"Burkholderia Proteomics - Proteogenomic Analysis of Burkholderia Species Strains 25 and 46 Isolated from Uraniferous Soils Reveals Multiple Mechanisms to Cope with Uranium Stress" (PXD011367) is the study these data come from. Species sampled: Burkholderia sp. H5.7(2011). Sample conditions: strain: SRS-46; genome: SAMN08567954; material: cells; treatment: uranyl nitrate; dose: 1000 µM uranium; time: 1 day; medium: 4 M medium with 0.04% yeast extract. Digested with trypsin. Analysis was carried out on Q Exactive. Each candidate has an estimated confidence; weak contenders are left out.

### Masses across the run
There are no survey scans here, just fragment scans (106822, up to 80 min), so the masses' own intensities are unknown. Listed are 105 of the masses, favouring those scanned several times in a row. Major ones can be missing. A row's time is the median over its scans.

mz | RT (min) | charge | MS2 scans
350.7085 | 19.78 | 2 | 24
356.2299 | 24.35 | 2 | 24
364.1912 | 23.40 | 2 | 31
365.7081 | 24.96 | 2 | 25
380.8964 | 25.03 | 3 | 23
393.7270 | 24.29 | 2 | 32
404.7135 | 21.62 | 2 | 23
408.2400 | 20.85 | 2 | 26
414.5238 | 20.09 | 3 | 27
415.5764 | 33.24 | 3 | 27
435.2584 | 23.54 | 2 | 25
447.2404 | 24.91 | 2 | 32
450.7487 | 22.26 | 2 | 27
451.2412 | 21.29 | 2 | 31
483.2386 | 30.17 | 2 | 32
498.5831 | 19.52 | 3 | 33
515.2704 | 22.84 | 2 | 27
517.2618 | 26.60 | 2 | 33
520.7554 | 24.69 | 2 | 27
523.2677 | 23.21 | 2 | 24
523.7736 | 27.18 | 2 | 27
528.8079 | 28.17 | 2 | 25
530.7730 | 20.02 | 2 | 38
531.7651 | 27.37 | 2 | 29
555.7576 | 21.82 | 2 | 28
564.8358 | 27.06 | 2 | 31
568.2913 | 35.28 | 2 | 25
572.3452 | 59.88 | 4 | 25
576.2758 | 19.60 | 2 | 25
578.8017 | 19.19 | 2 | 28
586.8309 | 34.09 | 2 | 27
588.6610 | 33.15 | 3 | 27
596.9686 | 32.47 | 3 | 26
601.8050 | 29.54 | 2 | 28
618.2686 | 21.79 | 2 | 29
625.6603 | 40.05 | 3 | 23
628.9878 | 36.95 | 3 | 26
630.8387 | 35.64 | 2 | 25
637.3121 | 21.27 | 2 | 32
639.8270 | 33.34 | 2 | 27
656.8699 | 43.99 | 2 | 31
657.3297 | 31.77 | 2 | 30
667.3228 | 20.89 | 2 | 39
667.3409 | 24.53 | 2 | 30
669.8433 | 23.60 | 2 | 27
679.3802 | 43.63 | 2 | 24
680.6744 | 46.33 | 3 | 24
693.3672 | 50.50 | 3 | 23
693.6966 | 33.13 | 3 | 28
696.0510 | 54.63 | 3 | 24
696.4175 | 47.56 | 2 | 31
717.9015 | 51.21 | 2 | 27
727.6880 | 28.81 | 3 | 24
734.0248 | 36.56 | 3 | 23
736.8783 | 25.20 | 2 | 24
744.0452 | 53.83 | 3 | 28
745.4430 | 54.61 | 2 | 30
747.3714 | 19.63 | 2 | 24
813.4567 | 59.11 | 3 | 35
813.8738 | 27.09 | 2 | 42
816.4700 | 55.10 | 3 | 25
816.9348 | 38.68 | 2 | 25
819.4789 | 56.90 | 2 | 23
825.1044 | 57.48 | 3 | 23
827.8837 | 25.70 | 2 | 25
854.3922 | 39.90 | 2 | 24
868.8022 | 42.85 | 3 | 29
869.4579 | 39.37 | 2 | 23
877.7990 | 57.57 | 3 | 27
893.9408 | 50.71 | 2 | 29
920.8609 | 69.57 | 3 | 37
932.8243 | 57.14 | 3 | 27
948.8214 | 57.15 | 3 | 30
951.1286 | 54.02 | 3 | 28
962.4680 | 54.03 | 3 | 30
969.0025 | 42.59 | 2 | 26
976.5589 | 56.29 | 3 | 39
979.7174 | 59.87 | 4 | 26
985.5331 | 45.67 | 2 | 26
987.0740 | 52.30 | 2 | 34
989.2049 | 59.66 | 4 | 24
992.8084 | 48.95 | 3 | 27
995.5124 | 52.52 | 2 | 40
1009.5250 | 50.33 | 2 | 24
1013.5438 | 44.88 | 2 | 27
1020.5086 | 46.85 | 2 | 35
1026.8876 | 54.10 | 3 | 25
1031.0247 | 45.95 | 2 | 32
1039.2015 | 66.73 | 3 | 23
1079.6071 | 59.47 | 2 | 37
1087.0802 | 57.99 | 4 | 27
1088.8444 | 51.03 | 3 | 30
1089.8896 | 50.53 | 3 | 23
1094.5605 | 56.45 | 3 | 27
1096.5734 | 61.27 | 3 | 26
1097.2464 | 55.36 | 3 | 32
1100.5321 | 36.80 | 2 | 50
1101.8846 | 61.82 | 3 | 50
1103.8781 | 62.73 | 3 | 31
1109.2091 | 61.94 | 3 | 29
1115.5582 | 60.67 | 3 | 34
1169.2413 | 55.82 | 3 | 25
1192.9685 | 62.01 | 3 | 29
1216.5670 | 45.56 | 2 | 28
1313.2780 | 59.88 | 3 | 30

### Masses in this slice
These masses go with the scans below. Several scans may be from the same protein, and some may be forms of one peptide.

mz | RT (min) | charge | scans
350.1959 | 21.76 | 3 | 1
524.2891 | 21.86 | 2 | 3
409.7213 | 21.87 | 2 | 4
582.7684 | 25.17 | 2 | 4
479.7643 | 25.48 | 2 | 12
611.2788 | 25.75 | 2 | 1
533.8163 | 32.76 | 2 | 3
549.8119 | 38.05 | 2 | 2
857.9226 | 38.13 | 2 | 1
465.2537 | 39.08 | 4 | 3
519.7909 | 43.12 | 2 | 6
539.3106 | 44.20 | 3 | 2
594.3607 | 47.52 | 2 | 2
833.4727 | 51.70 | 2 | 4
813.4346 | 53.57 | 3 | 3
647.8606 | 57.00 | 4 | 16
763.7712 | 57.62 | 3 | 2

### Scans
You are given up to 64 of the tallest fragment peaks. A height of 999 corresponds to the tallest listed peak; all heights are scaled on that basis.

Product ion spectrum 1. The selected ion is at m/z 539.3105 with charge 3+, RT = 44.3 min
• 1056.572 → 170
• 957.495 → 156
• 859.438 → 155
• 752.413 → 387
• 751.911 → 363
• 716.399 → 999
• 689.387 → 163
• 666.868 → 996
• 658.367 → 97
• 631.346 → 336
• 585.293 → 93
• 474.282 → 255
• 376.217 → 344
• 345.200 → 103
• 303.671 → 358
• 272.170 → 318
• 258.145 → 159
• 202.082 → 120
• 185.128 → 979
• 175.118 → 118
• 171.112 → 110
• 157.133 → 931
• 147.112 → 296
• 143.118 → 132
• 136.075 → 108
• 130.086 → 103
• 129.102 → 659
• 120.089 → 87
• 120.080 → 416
Peak assignments: F immonium (120.080); y_1-H2O+ (129.102); y_1-NH3+ (130.086); internal AV-CO (143.118); y_1+ (147.112); a_2+ (157.133); internal AV (171.112); b_2+ (185.128); y_2-NH3+ (258.145); y_3+ (376.217); internal VAFR (474.282); y_11++ (631.346); y_12++ (666.868); y_13++ (716.399); y_14++ (751.911); y_14++ M+1 (752.413); y_8+ (859.438)
Ranked matches:
1. LAVAFRVPGLTDTQK - almost certain
Source protein: N-acetylmuramoyl-L-alanine amidase (C5615_17910, A0A2S8IQL9, Burkholderia cepacia)

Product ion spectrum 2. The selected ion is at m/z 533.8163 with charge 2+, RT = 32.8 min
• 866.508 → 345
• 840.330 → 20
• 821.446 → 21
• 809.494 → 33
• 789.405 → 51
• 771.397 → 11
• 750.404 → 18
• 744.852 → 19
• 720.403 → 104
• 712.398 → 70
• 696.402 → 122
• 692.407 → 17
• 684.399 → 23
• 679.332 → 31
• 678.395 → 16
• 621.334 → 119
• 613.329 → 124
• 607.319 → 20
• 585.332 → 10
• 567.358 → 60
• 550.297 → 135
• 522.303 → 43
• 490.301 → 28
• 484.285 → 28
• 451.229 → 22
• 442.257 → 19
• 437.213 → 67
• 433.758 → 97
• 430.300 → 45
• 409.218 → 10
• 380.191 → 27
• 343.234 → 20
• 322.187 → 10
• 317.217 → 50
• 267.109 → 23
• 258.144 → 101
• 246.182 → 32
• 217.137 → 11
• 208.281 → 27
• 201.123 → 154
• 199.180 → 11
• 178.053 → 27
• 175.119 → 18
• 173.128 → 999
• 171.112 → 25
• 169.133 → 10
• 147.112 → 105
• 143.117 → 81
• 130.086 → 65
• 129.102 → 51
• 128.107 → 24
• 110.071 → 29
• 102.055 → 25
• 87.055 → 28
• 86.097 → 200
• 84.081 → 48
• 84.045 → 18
Peak assignments: E-H2O immonium (84.045); K-NH3 immonium (84.081); L/I immonium (86.097); E immonium (102.055); H immonium (110.071); y_1-H2O+ (129.102); y_1-NH3+ (130.086); internal IG-CO (143.117); y_1+ (147.112); internal IG (171.112); a_2+ (173.128); b_2+ (201.123); y_2+ (246.182); b_3+ (258.144); internal EH (267.109); y_3+ (317.217); internal HIA (322.187); internal IEH (380.191); y_4+ (430.300); y_8++ (433.758); internal GIEH (437.213); internal EHIA (451.229); y_9++ (490.301); y_5+ (567.358); y_6-H2O+ (678.395); y_6+ (696.402); b_7+ (750.404); y_7+ (809.494); b_8+ (821.446); y_8+ (866.508)
Ranked matches:
1. SIGIEHIAVK - almost certain
Source protein: N-acetylmuramoyl-L-alanine amidase (C5615_17910, A0A2S8IQL9, Burkholderia cepacia)
Looks chimeric with: RVEVEVVGTQEVQK (3+), giving b_4+ (484.285); b_5+ (613.329); b_6+ (712.398); y_7+ (789.405)

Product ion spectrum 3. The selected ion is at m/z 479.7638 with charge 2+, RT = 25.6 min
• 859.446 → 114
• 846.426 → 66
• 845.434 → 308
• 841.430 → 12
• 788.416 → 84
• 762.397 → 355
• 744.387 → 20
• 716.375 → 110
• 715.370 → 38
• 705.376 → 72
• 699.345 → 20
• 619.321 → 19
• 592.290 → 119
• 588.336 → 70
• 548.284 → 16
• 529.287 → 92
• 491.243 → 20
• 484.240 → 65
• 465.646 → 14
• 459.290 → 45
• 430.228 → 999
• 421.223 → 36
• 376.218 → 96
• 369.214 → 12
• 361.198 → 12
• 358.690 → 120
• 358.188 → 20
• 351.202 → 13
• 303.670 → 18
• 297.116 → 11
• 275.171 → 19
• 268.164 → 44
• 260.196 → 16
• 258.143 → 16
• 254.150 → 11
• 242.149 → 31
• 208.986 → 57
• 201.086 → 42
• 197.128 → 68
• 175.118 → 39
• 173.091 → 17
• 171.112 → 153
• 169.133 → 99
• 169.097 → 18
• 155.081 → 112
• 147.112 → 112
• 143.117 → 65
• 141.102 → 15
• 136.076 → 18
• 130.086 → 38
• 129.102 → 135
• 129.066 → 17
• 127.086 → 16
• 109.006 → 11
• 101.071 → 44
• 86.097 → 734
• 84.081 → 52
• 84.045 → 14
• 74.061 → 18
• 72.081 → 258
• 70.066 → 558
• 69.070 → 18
Relative to scan 1, the neutral mass is about 657.40 Da lighter. Shared peaks include scan 1's y_1+, y_3+ and y_8+.
Peak assignments: P immonium (70.066); V immonium (72.081); T immonium (74.061); Q-NH3 immonium (84.045); K-NH3 immonium (84.081); L/I immonium (86.097); Q immonium (101.071); internal PG-CO (127.086); y_1-H2O+ (129.102); y_1-NH3+ (130.086); y_1+ (147.112); internal PG (155.081); a_2+ (169.133); b_2+ (197.128); b_3+ (254.150); y_2-NH3+ (258.143); internal PGL (268.164); y_2+ (275.171); internal PGLT (369.214); y_3+ (376.218); y_8-H2O++ (421.223); y_8++ (430.228); internal PGLTD (484.240); y_4+ (491.243); y_5+ (592.290); y_6+ (705.376); y_7-H2O+ (744.387); y_7+ (762.397); y_8-H2O+ (841.430); y_8+ (859.446)
Ranked matches:
1. VPGLTDTQK - almost certain
Source protein: N-acetylmuramoyl-L-alanine amidase (C5615_17910, A0A2S8IQL9, Burkholderia cepacia)
Looks chimeric with: IGAEEAQLK (2+), giving b_2+ (171.112); b_3+ (242.149); y_2+ (260.196); y_4+ (459.290); y_5+ (588.336); y_7+ (788.416); y_8+ (845.434)

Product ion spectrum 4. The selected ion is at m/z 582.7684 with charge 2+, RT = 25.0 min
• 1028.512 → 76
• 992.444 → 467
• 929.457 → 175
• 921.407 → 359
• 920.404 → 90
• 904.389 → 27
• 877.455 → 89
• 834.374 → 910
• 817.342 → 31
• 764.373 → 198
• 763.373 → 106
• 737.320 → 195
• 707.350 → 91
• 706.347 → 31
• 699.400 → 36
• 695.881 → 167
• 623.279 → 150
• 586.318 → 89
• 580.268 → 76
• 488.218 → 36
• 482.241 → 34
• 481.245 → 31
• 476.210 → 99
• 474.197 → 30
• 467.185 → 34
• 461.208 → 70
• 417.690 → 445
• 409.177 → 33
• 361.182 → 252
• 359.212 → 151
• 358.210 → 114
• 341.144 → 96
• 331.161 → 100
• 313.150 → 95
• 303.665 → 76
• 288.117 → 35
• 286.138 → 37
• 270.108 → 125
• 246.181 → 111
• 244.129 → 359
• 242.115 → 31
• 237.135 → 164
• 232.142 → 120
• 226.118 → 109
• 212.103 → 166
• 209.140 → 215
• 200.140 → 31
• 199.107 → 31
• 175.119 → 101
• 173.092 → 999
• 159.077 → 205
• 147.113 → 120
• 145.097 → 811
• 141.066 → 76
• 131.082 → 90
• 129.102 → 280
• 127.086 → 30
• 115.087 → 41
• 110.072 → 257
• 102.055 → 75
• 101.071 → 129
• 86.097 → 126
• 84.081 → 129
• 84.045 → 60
Peak assignments: E-H2O immonium (84.045); E immonium (102.055); internal AS-CO (131.082); internal AS-H2O (141.066); a_2+ (145.097); internal AS (159.077); b_2+ (173.092); y_1+ (175.119); internal PN (212.103); b_3-H2O+ (226.118); y_2+ (232.142); b_3+ (244.129); b_4-H2O+ (313.150); b_4+ (331.161); y_3+ (361.182); y_7-NH3++ (409.177); y_7++ (417.690); y_8++ (461.208); internal PNFD (474.197); y_4+ (476.210); y_5+ (623.279); y_6+ (737.320); y_7-NH3+ (817.342); y_7+ (834.374); y_8+ (921.407); y_9+ (992.444)
Ranked matches:
1. TAASPNFDEGR - almost certain
Source protein: N-acetylmuramoyl-L-alanine amidase (C5615_17910, A0A2S8IQL9, Burkholderia cepacia)
Looks chimeric with: HVDDLPAGDVK (2+), giving y_1+ (147.113); b_2+ (237.135); y_2+ (246.181); b_4+ (467.185); b_5+ (580.268); y_6+ (586.318); y_7+ (699.400); y_9+ (929.457)

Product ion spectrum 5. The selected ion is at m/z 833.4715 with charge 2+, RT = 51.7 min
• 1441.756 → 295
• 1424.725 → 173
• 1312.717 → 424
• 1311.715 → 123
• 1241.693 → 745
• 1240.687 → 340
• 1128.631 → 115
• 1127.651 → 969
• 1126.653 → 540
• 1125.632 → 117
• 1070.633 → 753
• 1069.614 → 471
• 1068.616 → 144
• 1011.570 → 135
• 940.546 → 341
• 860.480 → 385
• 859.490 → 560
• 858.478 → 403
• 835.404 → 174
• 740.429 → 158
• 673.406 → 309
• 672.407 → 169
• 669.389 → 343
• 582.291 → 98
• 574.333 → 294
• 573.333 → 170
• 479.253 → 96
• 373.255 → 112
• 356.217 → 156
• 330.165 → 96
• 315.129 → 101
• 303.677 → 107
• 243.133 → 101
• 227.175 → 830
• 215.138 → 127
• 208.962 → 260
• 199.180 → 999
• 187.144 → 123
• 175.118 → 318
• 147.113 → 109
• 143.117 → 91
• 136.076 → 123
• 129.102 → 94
Peak assignments: y_1+ (175.118); a_2+ (199.180); b_2+ (227.175); internal EAN (315.129); b_3+ (356.217); y_3+ (373.255); y_5+ (573.333); y_6+ (672.407); y_7+ (858.478); y_9+ (1068.616); y_10+ (1125.632)
Ranked matches:
1. LLEANGPIWVAEVVR - almost certain
Source protein: N-acetylmuramoyl-L-alanine amidase (C5615_17910, A0A2S8IQL9, Burkholderia cepacia)

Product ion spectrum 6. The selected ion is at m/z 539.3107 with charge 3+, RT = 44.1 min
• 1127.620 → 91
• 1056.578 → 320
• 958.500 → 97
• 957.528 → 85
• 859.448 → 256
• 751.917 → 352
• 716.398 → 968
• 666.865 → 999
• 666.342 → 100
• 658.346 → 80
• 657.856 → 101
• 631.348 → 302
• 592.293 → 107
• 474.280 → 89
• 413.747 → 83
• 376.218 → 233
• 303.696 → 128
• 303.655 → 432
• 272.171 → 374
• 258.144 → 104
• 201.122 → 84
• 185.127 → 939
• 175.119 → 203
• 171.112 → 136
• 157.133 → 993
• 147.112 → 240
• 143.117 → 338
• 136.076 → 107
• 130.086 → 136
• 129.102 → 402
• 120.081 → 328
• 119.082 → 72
The same precursor as scan 1 and at about the same time. The peaks in common include scan 1's b_2+, y_1+, y_3+, y_8+, y_11++, y_12++, y_13++ and y_14++.
Peak assignments: F immonium (120.081); y_1-H2O+ (129.102); y_1-NH3+ (130.086); internal AV-CO (143.117); y_1+ (147.112); a_2+ (157.133); internal AV (171.112); b_2+ (185.127); y_2-NH3+ (258.144); y_3+ (376.218); internal VAFR (474.280); y_5+ (592.293); y_11++ (631.348); y_12-H2O++ (657.856); y_12-NH3++ (658.346); y_12++ (666.865); y_13++ (716.398); y_14++ (751.917); y_8+ (859.448)
Ranked matches:
1. LAVAFRVPGLTDTQK - almost certain
Source protein: N-acetylmuramoyl-L-alanine amidase (C5615_17910, A0A2S8IQL9, Burkholderia cepacia)

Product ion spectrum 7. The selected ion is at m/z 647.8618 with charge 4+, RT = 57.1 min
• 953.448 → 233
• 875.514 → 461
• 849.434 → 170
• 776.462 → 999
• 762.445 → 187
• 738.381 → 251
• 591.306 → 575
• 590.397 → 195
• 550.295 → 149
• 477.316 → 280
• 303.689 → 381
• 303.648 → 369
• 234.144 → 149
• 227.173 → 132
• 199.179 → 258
Peak assignments: a_2+ (199.179); b_2+ (227.173); y_2+ (234.144); b_4+ (477.316); b_5+ (590.397); y_6+ (591.306); y_7+ (738.381); b_7+ (776.462); b_16++ (875.514); y_9+ (953.448)
Ranked matches:
1. IIIHIADVPTVQHVVNTFTNAASK - highly likely
Source protein: N-acetylmuramoyl-L-alanine amidase (C5615_17910, A0A2S8IQL9, Burkholderia cepacia)

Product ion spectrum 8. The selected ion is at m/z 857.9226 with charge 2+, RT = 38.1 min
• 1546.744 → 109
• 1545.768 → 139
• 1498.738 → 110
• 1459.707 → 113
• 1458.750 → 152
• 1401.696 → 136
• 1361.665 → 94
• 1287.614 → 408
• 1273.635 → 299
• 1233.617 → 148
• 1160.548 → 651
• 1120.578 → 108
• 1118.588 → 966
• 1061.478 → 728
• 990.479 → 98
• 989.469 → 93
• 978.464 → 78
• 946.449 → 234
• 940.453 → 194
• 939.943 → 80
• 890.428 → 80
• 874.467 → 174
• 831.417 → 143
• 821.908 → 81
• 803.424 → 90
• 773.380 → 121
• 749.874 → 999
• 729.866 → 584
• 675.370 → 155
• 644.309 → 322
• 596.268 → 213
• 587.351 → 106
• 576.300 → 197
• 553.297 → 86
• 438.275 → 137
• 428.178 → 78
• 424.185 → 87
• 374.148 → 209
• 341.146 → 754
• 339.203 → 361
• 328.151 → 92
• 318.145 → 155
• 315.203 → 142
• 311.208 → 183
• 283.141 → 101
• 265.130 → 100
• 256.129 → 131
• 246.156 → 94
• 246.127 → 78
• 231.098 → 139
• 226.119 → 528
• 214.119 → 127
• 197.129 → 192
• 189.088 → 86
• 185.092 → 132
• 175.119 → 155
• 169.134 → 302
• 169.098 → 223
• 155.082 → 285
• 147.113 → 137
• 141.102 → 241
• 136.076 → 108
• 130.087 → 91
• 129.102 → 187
Peak assignments: y_1+ (175.119); a_2+ (189.088); internal PGA (226.119); y_2+ (246.156); internal PGAL (339.203); b_5-H2O+ (424.185); internal PGALV (438.275); internal PGALVD (553.297); y_5+ (587.351); y_14++ (749.874); y_7+ (831.417); y_8+ (946.449); y_9+ (1061.478); y_10+ (1160.548); y_11+ (1273.635); y_13+ (1401.696); y_14+ (1498.738)
Ranked matches:
1. SEPGALVDDEDEVIAR - highly likely
Source protein: 5-oxoprolinase subunit A (pxpA, A0AB74DGN2, Burkholderia ubonensis)

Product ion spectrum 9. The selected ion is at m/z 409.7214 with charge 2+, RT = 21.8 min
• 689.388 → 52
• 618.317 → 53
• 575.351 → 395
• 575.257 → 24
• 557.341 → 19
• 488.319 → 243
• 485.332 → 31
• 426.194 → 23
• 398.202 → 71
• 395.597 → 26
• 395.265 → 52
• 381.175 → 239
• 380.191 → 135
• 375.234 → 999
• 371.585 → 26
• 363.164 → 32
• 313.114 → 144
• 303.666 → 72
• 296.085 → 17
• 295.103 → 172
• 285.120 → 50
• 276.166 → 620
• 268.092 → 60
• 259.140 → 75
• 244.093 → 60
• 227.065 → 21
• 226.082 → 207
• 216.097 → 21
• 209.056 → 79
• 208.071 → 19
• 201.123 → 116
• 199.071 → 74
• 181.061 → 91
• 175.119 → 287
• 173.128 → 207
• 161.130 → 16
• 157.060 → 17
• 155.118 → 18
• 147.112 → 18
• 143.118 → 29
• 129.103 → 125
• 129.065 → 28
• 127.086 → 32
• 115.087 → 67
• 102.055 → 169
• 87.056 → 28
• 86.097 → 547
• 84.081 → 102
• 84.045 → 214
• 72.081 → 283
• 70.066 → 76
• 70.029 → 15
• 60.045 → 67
Peak assignments: S immonium (60.045); V immonium (72.081); E-H2O immonium (84.045); L/I immonium (86.097); N immonium (87.056); a_1+ (102.055); internal SL-CO (173.128); y_1+ (175.119); internal SL (201.123); a_2+ (216.097); b_2-H2O+ (226.082); b_2-NH3+ (227.065); b_2+ (244.093); y_2-NH3+ (259.140); y_2+ (276.166); b_3-H2O+ (313.114); y_3+ (375.234); b_4-H2O+ (426.194); y_4+ (488.319); y_5-H2O+ (557.341); y_5+ (575.351); y_6+ (689.388)
Ranked matches:
1. ENSLVTR - almost certain
Source protein: N-acetylmuramoyl-L-alanine amidase (C5615_17910, A0A2S8IQL9, Burkholderia cepacia)

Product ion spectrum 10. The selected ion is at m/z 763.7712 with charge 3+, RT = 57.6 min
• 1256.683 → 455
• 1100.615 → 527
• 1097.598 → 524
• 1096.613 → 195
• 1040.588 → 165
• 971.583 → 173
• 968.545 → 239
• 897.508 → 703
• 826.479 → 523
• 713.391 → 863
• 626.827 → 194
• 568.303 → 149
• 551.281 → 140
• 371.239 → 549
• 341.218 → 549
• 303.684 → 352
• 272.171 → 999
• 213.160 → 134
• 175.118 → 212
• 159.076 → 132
Peak assignments: y_1+ (175.118); internal VL (213.160); y_2+ (272.171); y_3+ (371.239); b_6-NH3+ (551.281); b_6+ (568.303); y_6+ (713.391); y_7+ (826.479); y_8+ (897.508); y_9+ (968.545); y_11+ (1096.613)
Ranked matches:
1. SGPLNVLVVGGSLGAAALNEVVPR - highly likely
Source protein: UDP-N-acetylglucosamine--N-acetylmuramyl-(pentapeptide) pyrophosphoryl-undecaprenol N-acetylglucosamine transferase (murG, A0AAU8U8S8, Burkholderia ubonensis)

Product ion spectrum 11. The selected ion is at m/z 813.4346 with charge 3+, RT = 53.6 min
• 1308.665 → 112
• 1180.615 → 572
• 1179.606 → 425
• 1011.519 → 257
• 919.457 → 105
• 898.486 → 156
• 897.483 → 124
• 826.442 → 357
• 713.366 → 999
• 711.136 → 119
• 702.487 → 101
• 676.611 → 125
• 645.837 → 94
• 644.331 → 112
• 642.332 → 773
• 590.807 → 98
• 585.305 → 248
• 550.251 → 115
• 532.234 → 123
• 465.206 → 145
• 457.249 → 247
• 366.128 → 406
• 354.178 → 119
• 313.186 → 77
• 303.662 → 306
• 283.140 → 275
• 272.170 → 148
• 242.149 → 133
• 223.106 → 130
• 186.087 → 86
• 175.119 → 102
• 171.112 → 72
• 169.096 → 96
Peak assignments: internal PA (169.096); internal GL (171.112); y_1+ (175.119); internal AN (186.087); a_2+ (223.106); internal QL (242.149); y_2+ (272.170); internal PAN (283.140); internal LAQ (313.186); internal PANA (354.178); b_3+ (366.128); y_4+ (457.249); b_5-H2O+ (532.234); b_5+ (550.251); y_6+ (585.305); y_7+ (642.332); y_14-NH3++ (645.837); y_8+ (713.366); y_9+ (826.442); y_10+ (897.483); b_9+ (919.457); y_11+ (1011.519); y_13+ (1179.606); y_13+ M+1 (1180.615)
Ranked matches:
1. SYDLAQLAGLVQPANALAGGAGQPR - almost certain
Source protein: N-acetylmuramoyl-L-alanine amidase (C5615_17910, A0A2S8IQL9, Burkholderia cepacia)

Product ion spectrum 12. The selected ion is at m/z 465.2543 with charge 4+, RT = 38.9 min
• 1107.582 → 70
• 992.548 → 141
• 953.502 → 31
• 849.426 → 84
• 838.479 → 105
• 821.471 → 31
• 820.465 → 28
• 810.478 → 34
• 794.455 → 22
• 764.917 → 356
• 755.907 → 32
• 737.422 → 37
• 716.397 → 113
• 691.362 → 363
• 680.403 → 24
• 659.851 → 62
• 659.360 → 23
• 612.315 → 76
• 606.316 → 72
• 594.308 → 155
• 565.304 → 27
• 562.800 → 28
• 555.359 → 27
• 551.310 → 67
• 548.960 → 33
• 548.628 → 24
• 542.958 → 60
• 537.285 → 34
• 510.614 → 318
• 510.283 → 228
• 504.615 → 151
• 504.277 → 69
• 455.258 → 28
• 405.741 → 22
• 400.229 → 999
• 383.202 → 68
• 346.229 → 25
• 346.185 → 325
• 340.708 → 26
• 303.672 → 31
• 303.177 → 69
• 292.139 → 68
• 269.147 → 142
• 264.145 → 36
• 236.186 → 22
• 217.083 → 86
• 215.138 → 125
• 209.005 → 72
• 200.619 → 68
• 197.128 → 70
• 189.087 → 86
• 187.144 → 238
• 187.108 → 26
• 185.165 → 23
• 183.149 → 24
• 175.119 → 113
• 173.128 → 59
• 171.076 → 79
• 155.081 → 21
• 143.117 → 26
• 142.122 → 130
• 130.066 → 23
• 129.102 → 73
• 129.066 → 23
Peak assignments: internal GA (129.066); internal PG (155.081); y_1+ (175.119); a_2+ (187.144); internal TD-CO (189.087); b_2-H2O+ (197.128); y_4++ (200.619); b_2+ (215.138); internal TD (217.083); y_5++ (269.147); internal PGH (292.139); y_3+ (303.177); y_7++ (346.185); y_4-NH3+ (383.202); y_4+ (400.229); y_15+++ (510.283); y_15+++ M+1 (510.614); y_5+ (537.285); y_16+++ (548.628); y_16+++ M+1 (548.960); y_6+ (594.308); y_13++ (659.851); internal PLDRVV (680.403); y_7+ (691.362); y_14++ (716.397); y_15-H2O++ (755.907); y_15++ (764.917); y_9+ (849.426); b_9-NH3+ (992.548)
Ranked matches:
1. ITDPLDRVVGTPGHPGAR - almost certain
Source protein: N-acetylmuramoyl-L-alanine amidase (C5615_17910, A0A2S8IQL9, Burkholderia cepacia)

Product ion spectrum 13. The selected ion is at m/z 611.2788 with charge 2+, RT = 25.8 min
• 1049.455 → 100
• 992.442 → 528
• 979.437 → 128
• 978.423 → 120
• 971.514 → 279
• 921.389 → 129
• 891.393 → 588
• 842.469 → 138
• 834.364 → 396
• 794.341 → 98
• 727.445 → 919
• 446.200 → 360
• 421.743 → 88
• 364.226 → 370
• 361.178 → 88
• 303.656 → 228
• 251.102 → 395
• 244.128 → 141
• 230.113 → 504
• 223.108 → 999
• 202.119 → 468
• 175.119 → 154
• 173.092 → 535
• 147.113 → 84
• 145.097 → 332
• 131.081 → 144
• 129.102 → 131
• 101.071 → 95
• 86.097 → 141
Relative to scan 4, this peptide measures about 57.02 Da heavier. Recurring here: scan 4's b_2+, b_3+, y_1+ and y_3+. Moved by the same mass, divided by the ion's charge: scan 4's y_6+ to 794.341, y_7+ to 891.393, y_7++ to 446.200, y_8+ to 978.423, y_9+ to 1049.455.
Peak assignments: a_2+ (145.097); b_2+ (173.092); y_1+ (175.119); internal AAS (230.113); b_3+ (244.128); y_3+ (361.178); y_7++ (446.200); y_6+ (794.341); y_7+ (891.393); y_8+ (978.423); y_9+ (1049.455)
Ranked matches:
1. TAASPNFD[Carbamidomethyl]EGR - about even
2. TAASPNFDE[Carbamidomethyl]GR - less likely
Source protein: N-acetylmuramoyl-L-alanine amidase (C5615_17910, A0A2S8IQL9, Burkholderia cepacia), if the peptide is right

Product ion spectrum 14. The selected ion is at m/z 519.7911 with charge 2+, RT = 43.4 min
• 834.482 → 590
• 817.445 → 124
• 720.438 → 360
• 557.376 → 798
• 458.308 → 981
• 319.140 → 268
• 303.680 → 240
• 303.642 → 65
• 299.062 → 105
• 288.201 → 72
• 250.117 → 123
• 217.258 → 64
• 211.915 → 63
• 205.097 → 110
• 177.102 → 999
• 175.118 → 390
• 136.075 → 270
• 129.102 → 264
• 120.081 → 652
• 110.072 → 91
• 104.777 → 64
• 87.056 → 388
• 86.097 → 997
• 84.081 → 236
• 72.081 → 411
Peak assignments: V immonium (72.081); L/I immonium (86.097); N immonium (87.056); F immonium (120.081); Y immonium (136.075); a_2+ (177.102); b_2+ (205.097); y_2+ (288.201); b_3+ (319.140); y_4+ (458.308); y_5+ (557.376); y_6+ (720.438); y_7+ (834.482)
Ranked matches:
1. GFNYVGLVR[Methyl] - less likely
Source protein: N-acetylmuramoyl-L-alanine amidase (C5615_17910, A0A2S8IQL9, Burkholderia cepacia), if the peptide is right

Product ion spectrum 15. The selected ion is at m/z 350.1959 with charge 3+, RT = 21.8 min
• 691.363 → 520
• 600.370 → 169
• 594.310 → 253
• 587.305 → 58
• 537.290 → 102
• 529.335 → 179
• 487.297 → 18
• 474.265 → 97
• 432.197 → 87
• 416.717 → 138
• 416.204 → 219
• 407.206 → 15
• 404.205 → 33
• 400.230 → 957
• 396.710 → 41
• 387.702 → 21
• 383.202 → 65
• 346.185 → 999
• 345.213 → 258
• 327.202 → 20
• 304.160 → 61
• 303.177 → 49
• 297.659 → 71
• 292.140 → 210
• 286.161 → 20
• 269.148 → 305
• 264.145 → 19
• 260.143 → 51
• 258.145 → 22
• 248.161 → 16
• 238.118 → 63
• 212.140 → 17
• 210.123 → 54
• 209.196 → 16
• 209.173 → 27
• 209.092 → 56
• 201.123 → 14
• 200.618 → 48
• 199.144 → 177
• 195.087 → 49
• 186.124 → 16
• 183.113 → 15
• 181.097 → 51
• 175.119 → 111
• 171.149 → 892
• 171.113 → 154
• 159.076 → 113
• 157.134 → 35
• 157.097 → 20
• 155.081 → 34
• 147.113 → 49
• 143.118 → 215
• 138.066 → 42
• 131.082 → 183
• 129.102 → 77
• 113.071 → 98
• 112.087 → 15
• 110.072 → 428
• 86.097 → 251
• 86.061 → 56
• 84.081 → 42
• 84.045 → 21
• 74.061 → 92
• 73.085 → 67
Peak assignments: T immonium (74.061); H immonium (110.072); R-NH3 immonium (112.087); internal VG-CO (129.102); internal GT-CO (131.082); internal PG (155.081); internal VG (157.097); internal GT (159.076); a_2+ (171.149); y_1+ (175.119); internal GH (195.087); b_2+ (199.144); y_4++ (200.618); internal VGT (258.145); y_5++ (269.148); internal PGH (292.140); y_6++ (297.659); y_3+ (303.177); y_7++ (346.185); y_4-NH3+ (383.202); y_8-H2O++ (387.702); y_8++ (396.710); y_4+ (400.230); y_5+ (537.290); y_6+ (594.310); y_7+ (691.363)
Ranked matches:
1. VVGTPGHPGAR as its M+1 isotope - almost certain
Source protein: N-acetylmuramoyl-L-alanine amidase (C5615_17910, A0A2S8IQL9, Burkholderia cepacia)

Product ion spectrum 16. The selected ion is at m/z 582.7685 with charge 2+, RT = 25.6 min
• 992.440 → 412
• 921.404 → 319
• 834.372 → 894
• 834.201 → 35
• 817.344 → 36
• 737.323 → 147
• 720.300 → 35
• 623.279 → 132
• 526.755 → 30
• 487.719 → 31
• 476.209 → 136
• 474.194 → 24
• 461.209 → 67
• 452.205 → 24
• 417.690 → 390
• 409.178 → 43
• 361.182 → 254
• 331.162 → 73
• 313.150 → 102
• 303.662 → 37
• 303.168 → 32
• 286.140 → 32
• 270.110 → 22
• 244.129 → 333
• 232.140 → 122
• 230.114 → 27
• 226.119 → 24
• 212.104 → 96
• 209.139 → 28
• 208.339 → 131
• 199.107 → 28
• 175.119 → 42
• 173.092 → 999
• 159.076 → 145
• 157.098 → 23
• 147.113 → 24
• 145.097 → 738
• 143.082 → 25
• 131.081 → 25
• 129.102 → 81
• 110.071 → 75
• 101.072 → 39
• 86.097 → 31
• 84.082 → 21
The same precursor as scan 4. Recurring here: that scan's y_4+, y_5+, y_6+, y_7+, y_7++, y_8+, y_8++ and y_9+.
Peak assignments: internal AS-CO (131.081); internal AA (143.082); a_2+ (145.097); internal AS (159.076); b_2+ (173.092); y_1+ (175.119); internal PN (212.104); b_3-H2O+ (226.119); internal AAS (230.114); y_2+ (232.140); b_3+ (244.129); a_4+ (303.168); b_4-H2O+ (313.150); b_4+ (331.162); y_3+ (361.182); y_7-NH3++ (409.178); y_7++ (417.690); y_8-H2O++ (452.205); y_8++ (461.209); y_4+ (476.209); y_9-H2O++ (487.719); y_5+ (623.279); y_6-NH3+ (720.300); y_6+ (737.323); y_7-NH3+ (817.344); y_7+ (834.372); y_8+ (921.404); y_9+ (992.440)
Ranked matches:
1. TAASPNFDEGR - almost certain
Source protein: N-acetylmuramoyl-L-alanine amidase (C5615_17910, A0A2S8IQL9, Burkholderia cepacia)

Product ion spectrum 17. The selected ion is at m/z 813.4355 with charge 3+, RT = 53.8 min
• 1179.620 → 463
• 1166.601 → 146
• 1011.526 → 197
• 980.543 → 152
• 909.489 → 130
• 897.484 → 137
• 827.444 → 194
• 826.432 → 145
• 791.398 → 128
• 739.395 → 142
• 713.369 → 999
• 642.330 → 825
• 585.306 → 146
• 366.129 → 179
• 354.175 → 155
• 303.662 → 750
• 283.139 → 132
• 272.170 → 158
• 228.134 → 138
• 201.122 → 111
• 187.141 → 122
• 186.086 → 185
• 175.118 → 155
Same precursor as scan 11 and at about the same time. Shared peaks include that scan's y_1+, y_2+, y_6+, y_7+, y_8+, y_10+, y_11+ and y_13+.
Peak assignments: y_1+ (175.118); internal AN (186.086); internal VQ (228.134); y_2+ (272.170); internal PAN (283.139); internal PANA (354.175); b_3+ (366.129); y_6+ (585.306); y_7+ (642.330); y_8+ (713.369); b_7+ (791.398); y_10+ (897.484); y_21++ (980.543); y_11+ (1011.526); y_13+ (1179.620)
Ranked matches:
1. SYDLAQLAGLVQPANALAGGAGQPR - highly likely
Source protein: N-acetylmuramoyl-L-alanine amidase (C5615_17910, A0A2S8IQL9, Burkholderia cepacia)

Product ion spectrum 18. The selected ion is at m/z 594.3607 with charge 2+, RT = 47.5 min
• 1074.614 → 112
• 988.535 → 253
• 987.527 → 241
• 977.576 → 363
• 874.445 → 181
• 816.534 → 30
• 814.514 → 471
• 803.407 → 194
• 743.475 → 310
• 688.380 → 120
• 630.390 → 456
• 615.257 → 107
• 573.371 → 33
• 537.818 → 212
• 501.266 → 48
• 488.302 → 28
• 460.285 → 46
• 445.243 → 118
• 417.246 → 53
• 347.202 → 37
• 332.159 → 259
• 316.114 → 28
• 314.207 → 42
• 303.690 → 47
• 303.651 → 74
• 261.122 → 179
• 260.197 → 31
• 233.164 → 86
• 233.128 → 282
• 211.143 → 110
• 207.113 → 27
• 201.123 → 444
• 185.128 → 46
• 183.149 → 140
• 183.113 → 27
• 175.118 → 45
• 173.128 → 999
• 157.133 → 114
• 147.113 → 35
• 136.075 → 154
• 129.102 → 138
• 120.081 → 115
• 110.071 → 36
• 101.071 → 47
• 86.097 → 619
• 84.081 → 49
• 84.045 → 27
Peak assignments: L/I immonium (86.097); Y immonium (136.075); internal AL-CO (157.133); y_1+ (175.118); a_2+ (183.149); internal AL (185.128); b_2+ (211.143); internal PY-CO (233.128); internal PY (261.122); internal PYA (332.159); y_3+ (347.202); a_4+ (417.246); b_4+ (445.243); y_4+ (460.285); y_10++ (537.818); y_5+ (573.371); y_6+ (630.390); y_7+ (743.475); y_8+ (814.514); y_9+ (977.576)
Ranked matches:
1. IPYALGLIATR - almost certain
Source protein: Cytochrome d terminal oxidase subunit 1 (C5615_35375, A0A2S8I306, Burkholderia cepacia)
Looks chimeric with: TVLADAEDLLK (2+), giving y_1+ (147.113); b_2+ (201.123); y_2+ (260.197); b_3+ (314.207); y_4+ (488.302); y_6+ (688.380); y_7+ (803.407); y_8+ (874.445); y_9+ (987.527)

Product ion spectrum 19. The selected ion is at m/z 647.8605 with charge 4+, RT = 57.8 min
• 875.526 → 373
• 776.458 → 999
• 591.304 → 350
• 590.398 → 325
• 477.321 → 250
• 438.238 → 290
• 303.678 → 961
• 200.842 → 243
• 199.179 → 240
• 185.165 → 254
The same precursor as scan 7. Recurring here: that scan's b_5+, b_7+ and y_6+.
Peak assignments: a_2+ (199.179); b_5+ (590.398); y_6+ (591.304); b_7+ (776.458); b_8+ (875.526)
Ranked matches:
1. IIIHIADVPTVQHVVNTFTNAASK - about even
Source protein: N-acetylmuramoyl-L-alanine amidase (C5615_17910, A0A2S8IQL9, Burkholderia cepacia), if the peptide is right

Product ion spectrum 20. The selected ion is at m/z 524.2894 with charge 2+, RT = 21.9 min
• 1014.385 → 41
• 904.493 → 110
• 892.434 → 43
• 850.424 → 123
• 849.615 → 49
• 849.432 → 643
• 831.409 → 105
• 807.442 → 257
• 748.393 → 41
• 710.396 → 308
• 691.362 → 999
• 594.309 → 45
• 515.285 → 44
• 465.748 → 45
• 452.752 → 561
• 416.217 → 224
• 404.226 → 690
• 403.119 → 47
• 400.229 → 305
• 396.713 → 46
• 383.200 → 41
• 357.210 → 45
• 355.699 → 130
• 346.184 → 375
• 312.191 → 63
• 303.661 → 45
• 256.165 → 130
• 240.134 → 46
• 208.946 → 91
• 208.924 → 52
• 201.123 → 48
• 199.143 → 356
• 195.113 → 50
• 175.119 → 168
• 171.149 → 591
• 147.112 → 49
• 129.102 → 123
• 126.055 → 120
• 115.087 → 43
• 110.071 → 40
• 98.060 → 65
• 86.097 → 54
Compared with scan 12, this peptide measures about 810.42 Da lighter. Recurring here: that scan's y_1+, y_4+, y_6+, y_7+, y_7++ and y_9+.
Peak assignments: H immonium (110.071); a_2+ (171.149); y_1+ (175.119); b_2+ (199.143); b_3+ (256.165); y_7++ (346.184); b_4+ (357.210); y_4-NH3+ (383.200); y_4+ (400.229); y_9-H2O++ (416.217); y_10-H2O++ (465.748); prec-H2O++ (515.285); y_6+ (594.309); y_7+ (691.362); y_9+ (849.432)
Ranked matches:
1. VVGTPGHPGAR - almost certain
Source protein: N-acetylmuramoyl-L-alanine amidase (C5615_17910, A0A2S8IQL9, Burkholderia cepacia)

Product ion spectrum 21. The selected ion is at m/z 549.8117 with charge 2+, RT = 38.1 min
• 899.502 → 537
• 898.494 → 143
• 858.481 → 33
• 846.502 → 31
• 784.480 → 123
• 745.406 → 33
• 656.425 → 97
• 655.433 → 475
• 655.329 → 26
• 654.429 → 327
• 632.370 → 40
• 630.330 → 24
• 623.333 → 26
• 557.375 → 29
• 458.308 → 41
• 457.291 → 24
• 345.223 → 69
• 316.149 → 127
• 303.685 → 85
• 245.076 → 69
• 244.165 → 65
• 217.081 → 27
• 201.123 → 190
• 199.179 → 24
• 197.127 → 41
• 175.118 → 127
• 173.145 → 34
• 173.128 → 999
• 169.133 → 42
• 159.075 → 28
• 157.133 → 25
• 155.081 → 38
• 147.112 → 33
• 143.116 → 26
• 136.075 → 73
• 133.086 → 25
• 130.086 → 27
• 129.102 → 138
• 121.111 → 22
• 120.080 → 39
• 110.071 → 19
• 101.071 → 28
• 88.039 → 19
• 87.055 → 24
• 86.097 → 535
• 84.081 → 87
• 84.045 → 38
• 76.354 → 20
Peak assignments: E-H2O immonium (84.045); L/I immonium (86.097); D immonium (88.039); internal PV-CO (169.133); a_2+ (173.128); y_1+ (175.118); internal PV (197.127); b_2+ (201.123); internal DE-CO (217.081); internal DE (245.076); b_3+ (316.149); y_3+ (345.223); y_4+ (458.308); y_5+ (557.375); y_6+ (654.429); y_8+ (898.494)
Ranked matches:
1. SIDEPVIGLR - almost certain
Source protein: Cytochrome d terminal oxidase subunit 1 (C5615_35375, A0A2S8I306, Burkholderia cepacia)

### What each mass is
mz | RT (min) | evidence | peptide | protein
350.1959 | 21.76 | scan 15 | VVGTPGHPGAR as its M+1 isotope | N-acetylmuramoyl-L-alanine amidase (A0A2S8IQL9)
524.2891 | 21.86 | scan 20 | VVGTPGHPGAR | N-acetylmuramoyl-L-alanine amidase (A0A2S8IQL9)
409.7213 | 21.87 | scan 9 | ENSLVTR | N-acetylmuramoyl-L-alanine amidase (A0A2S8IQL9)
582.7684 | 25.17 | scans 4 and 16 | TAASPNFDEGR | N-acetylmuramoyl-L-alanine amidase (A0A2S8IQL9)
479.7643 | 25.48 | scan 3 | VPGLTDTQK | N-acetylmuramoyl-L-alanine amidase (A0A2S8IQL9)
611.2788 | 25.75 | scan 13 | TAASPNFD[Carbamidomethyl]EGR (uncertain) | N-acetylmuramoyl-L-alanine amidase (A0A2S8IQL9), if the peptide is right
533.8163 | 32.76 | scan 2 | SIGIEHIAVK | N-acetylmuramoyl-L-alanine amidase (A0A2S8IQL9)
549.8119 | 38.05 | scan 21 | SIDEPVIGLR | Cytochrome d terminal oxidase subunit 1 (A0A2S8I306)
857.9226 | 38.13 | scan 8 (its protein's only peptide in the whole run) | SEPGALVDDEDEVIAR | pxpA (rests on one peptide)
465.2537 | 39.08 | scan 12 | ITDPLDRVVGTPGHPGAR | N-acetylmuramoyl-L-alanine amidase (A0A2S8IQL9)
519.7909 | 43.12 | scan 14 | GFNYVGLVR[Methyl] (only a guess) | N-acetylmuramoyl-L-alanine amidase (A0A2S8IQL9), if the peptide is right
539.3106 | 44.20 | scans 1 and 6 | LAVAFRVPGLTDTQK | N-acetylmuramoyl-L-alanine amidase (A0A2S8IQL9)
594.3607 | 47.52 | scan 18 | IPYALGLIATR | Cytochrome d terminal oxidase subunit 1 (A0A2S8I306)
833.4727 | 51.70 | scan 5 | LLEANGPIWVAEVVR | N-acetylmuramoyl-L-alanine amidase (A0A2S8IQL9)
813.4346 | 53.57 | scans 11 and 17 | SYDLAQLAGLVQPANALAGGAGQPR | N-acetylmuramoyl-L-alanine amidase (A0A2S8IQL9)
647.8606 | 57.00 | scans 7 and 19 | IIIHIADVPTVQHVVNTFTNAASK | N-acetylmuramoyl-L-alanine amidase (A0A2S8IQL9)
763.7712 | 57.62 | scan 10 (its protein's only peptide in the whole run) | SGPLNVLVVGGSLGAAALNEVVPR | murG (rests on one peptide)

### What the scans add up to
- Scans 1, 2, 3, 4, 5, 6, 7, 9, 11, 12, 15, 16, 17 and 20: 10 peptides of N-acetylmuramoyl-L-alanine amidase (C5615_17910, A0A2S8IQL9, Burkholderia cepacia). These scans cover residues 192-209, 217-240, 273-282, 462-476, 702-716, 741-758 and 843-867 of its 996 residues. Scans 13, 14 and 19 may belong here too.
- Scans 18 and 21: 2 peptides of Cytochrome d terminal oxidase subunit 1 (C5615_35375, A0A2S8I306, Burkholderia cepacia). These scans cover residues 290-310 of its 526 residues.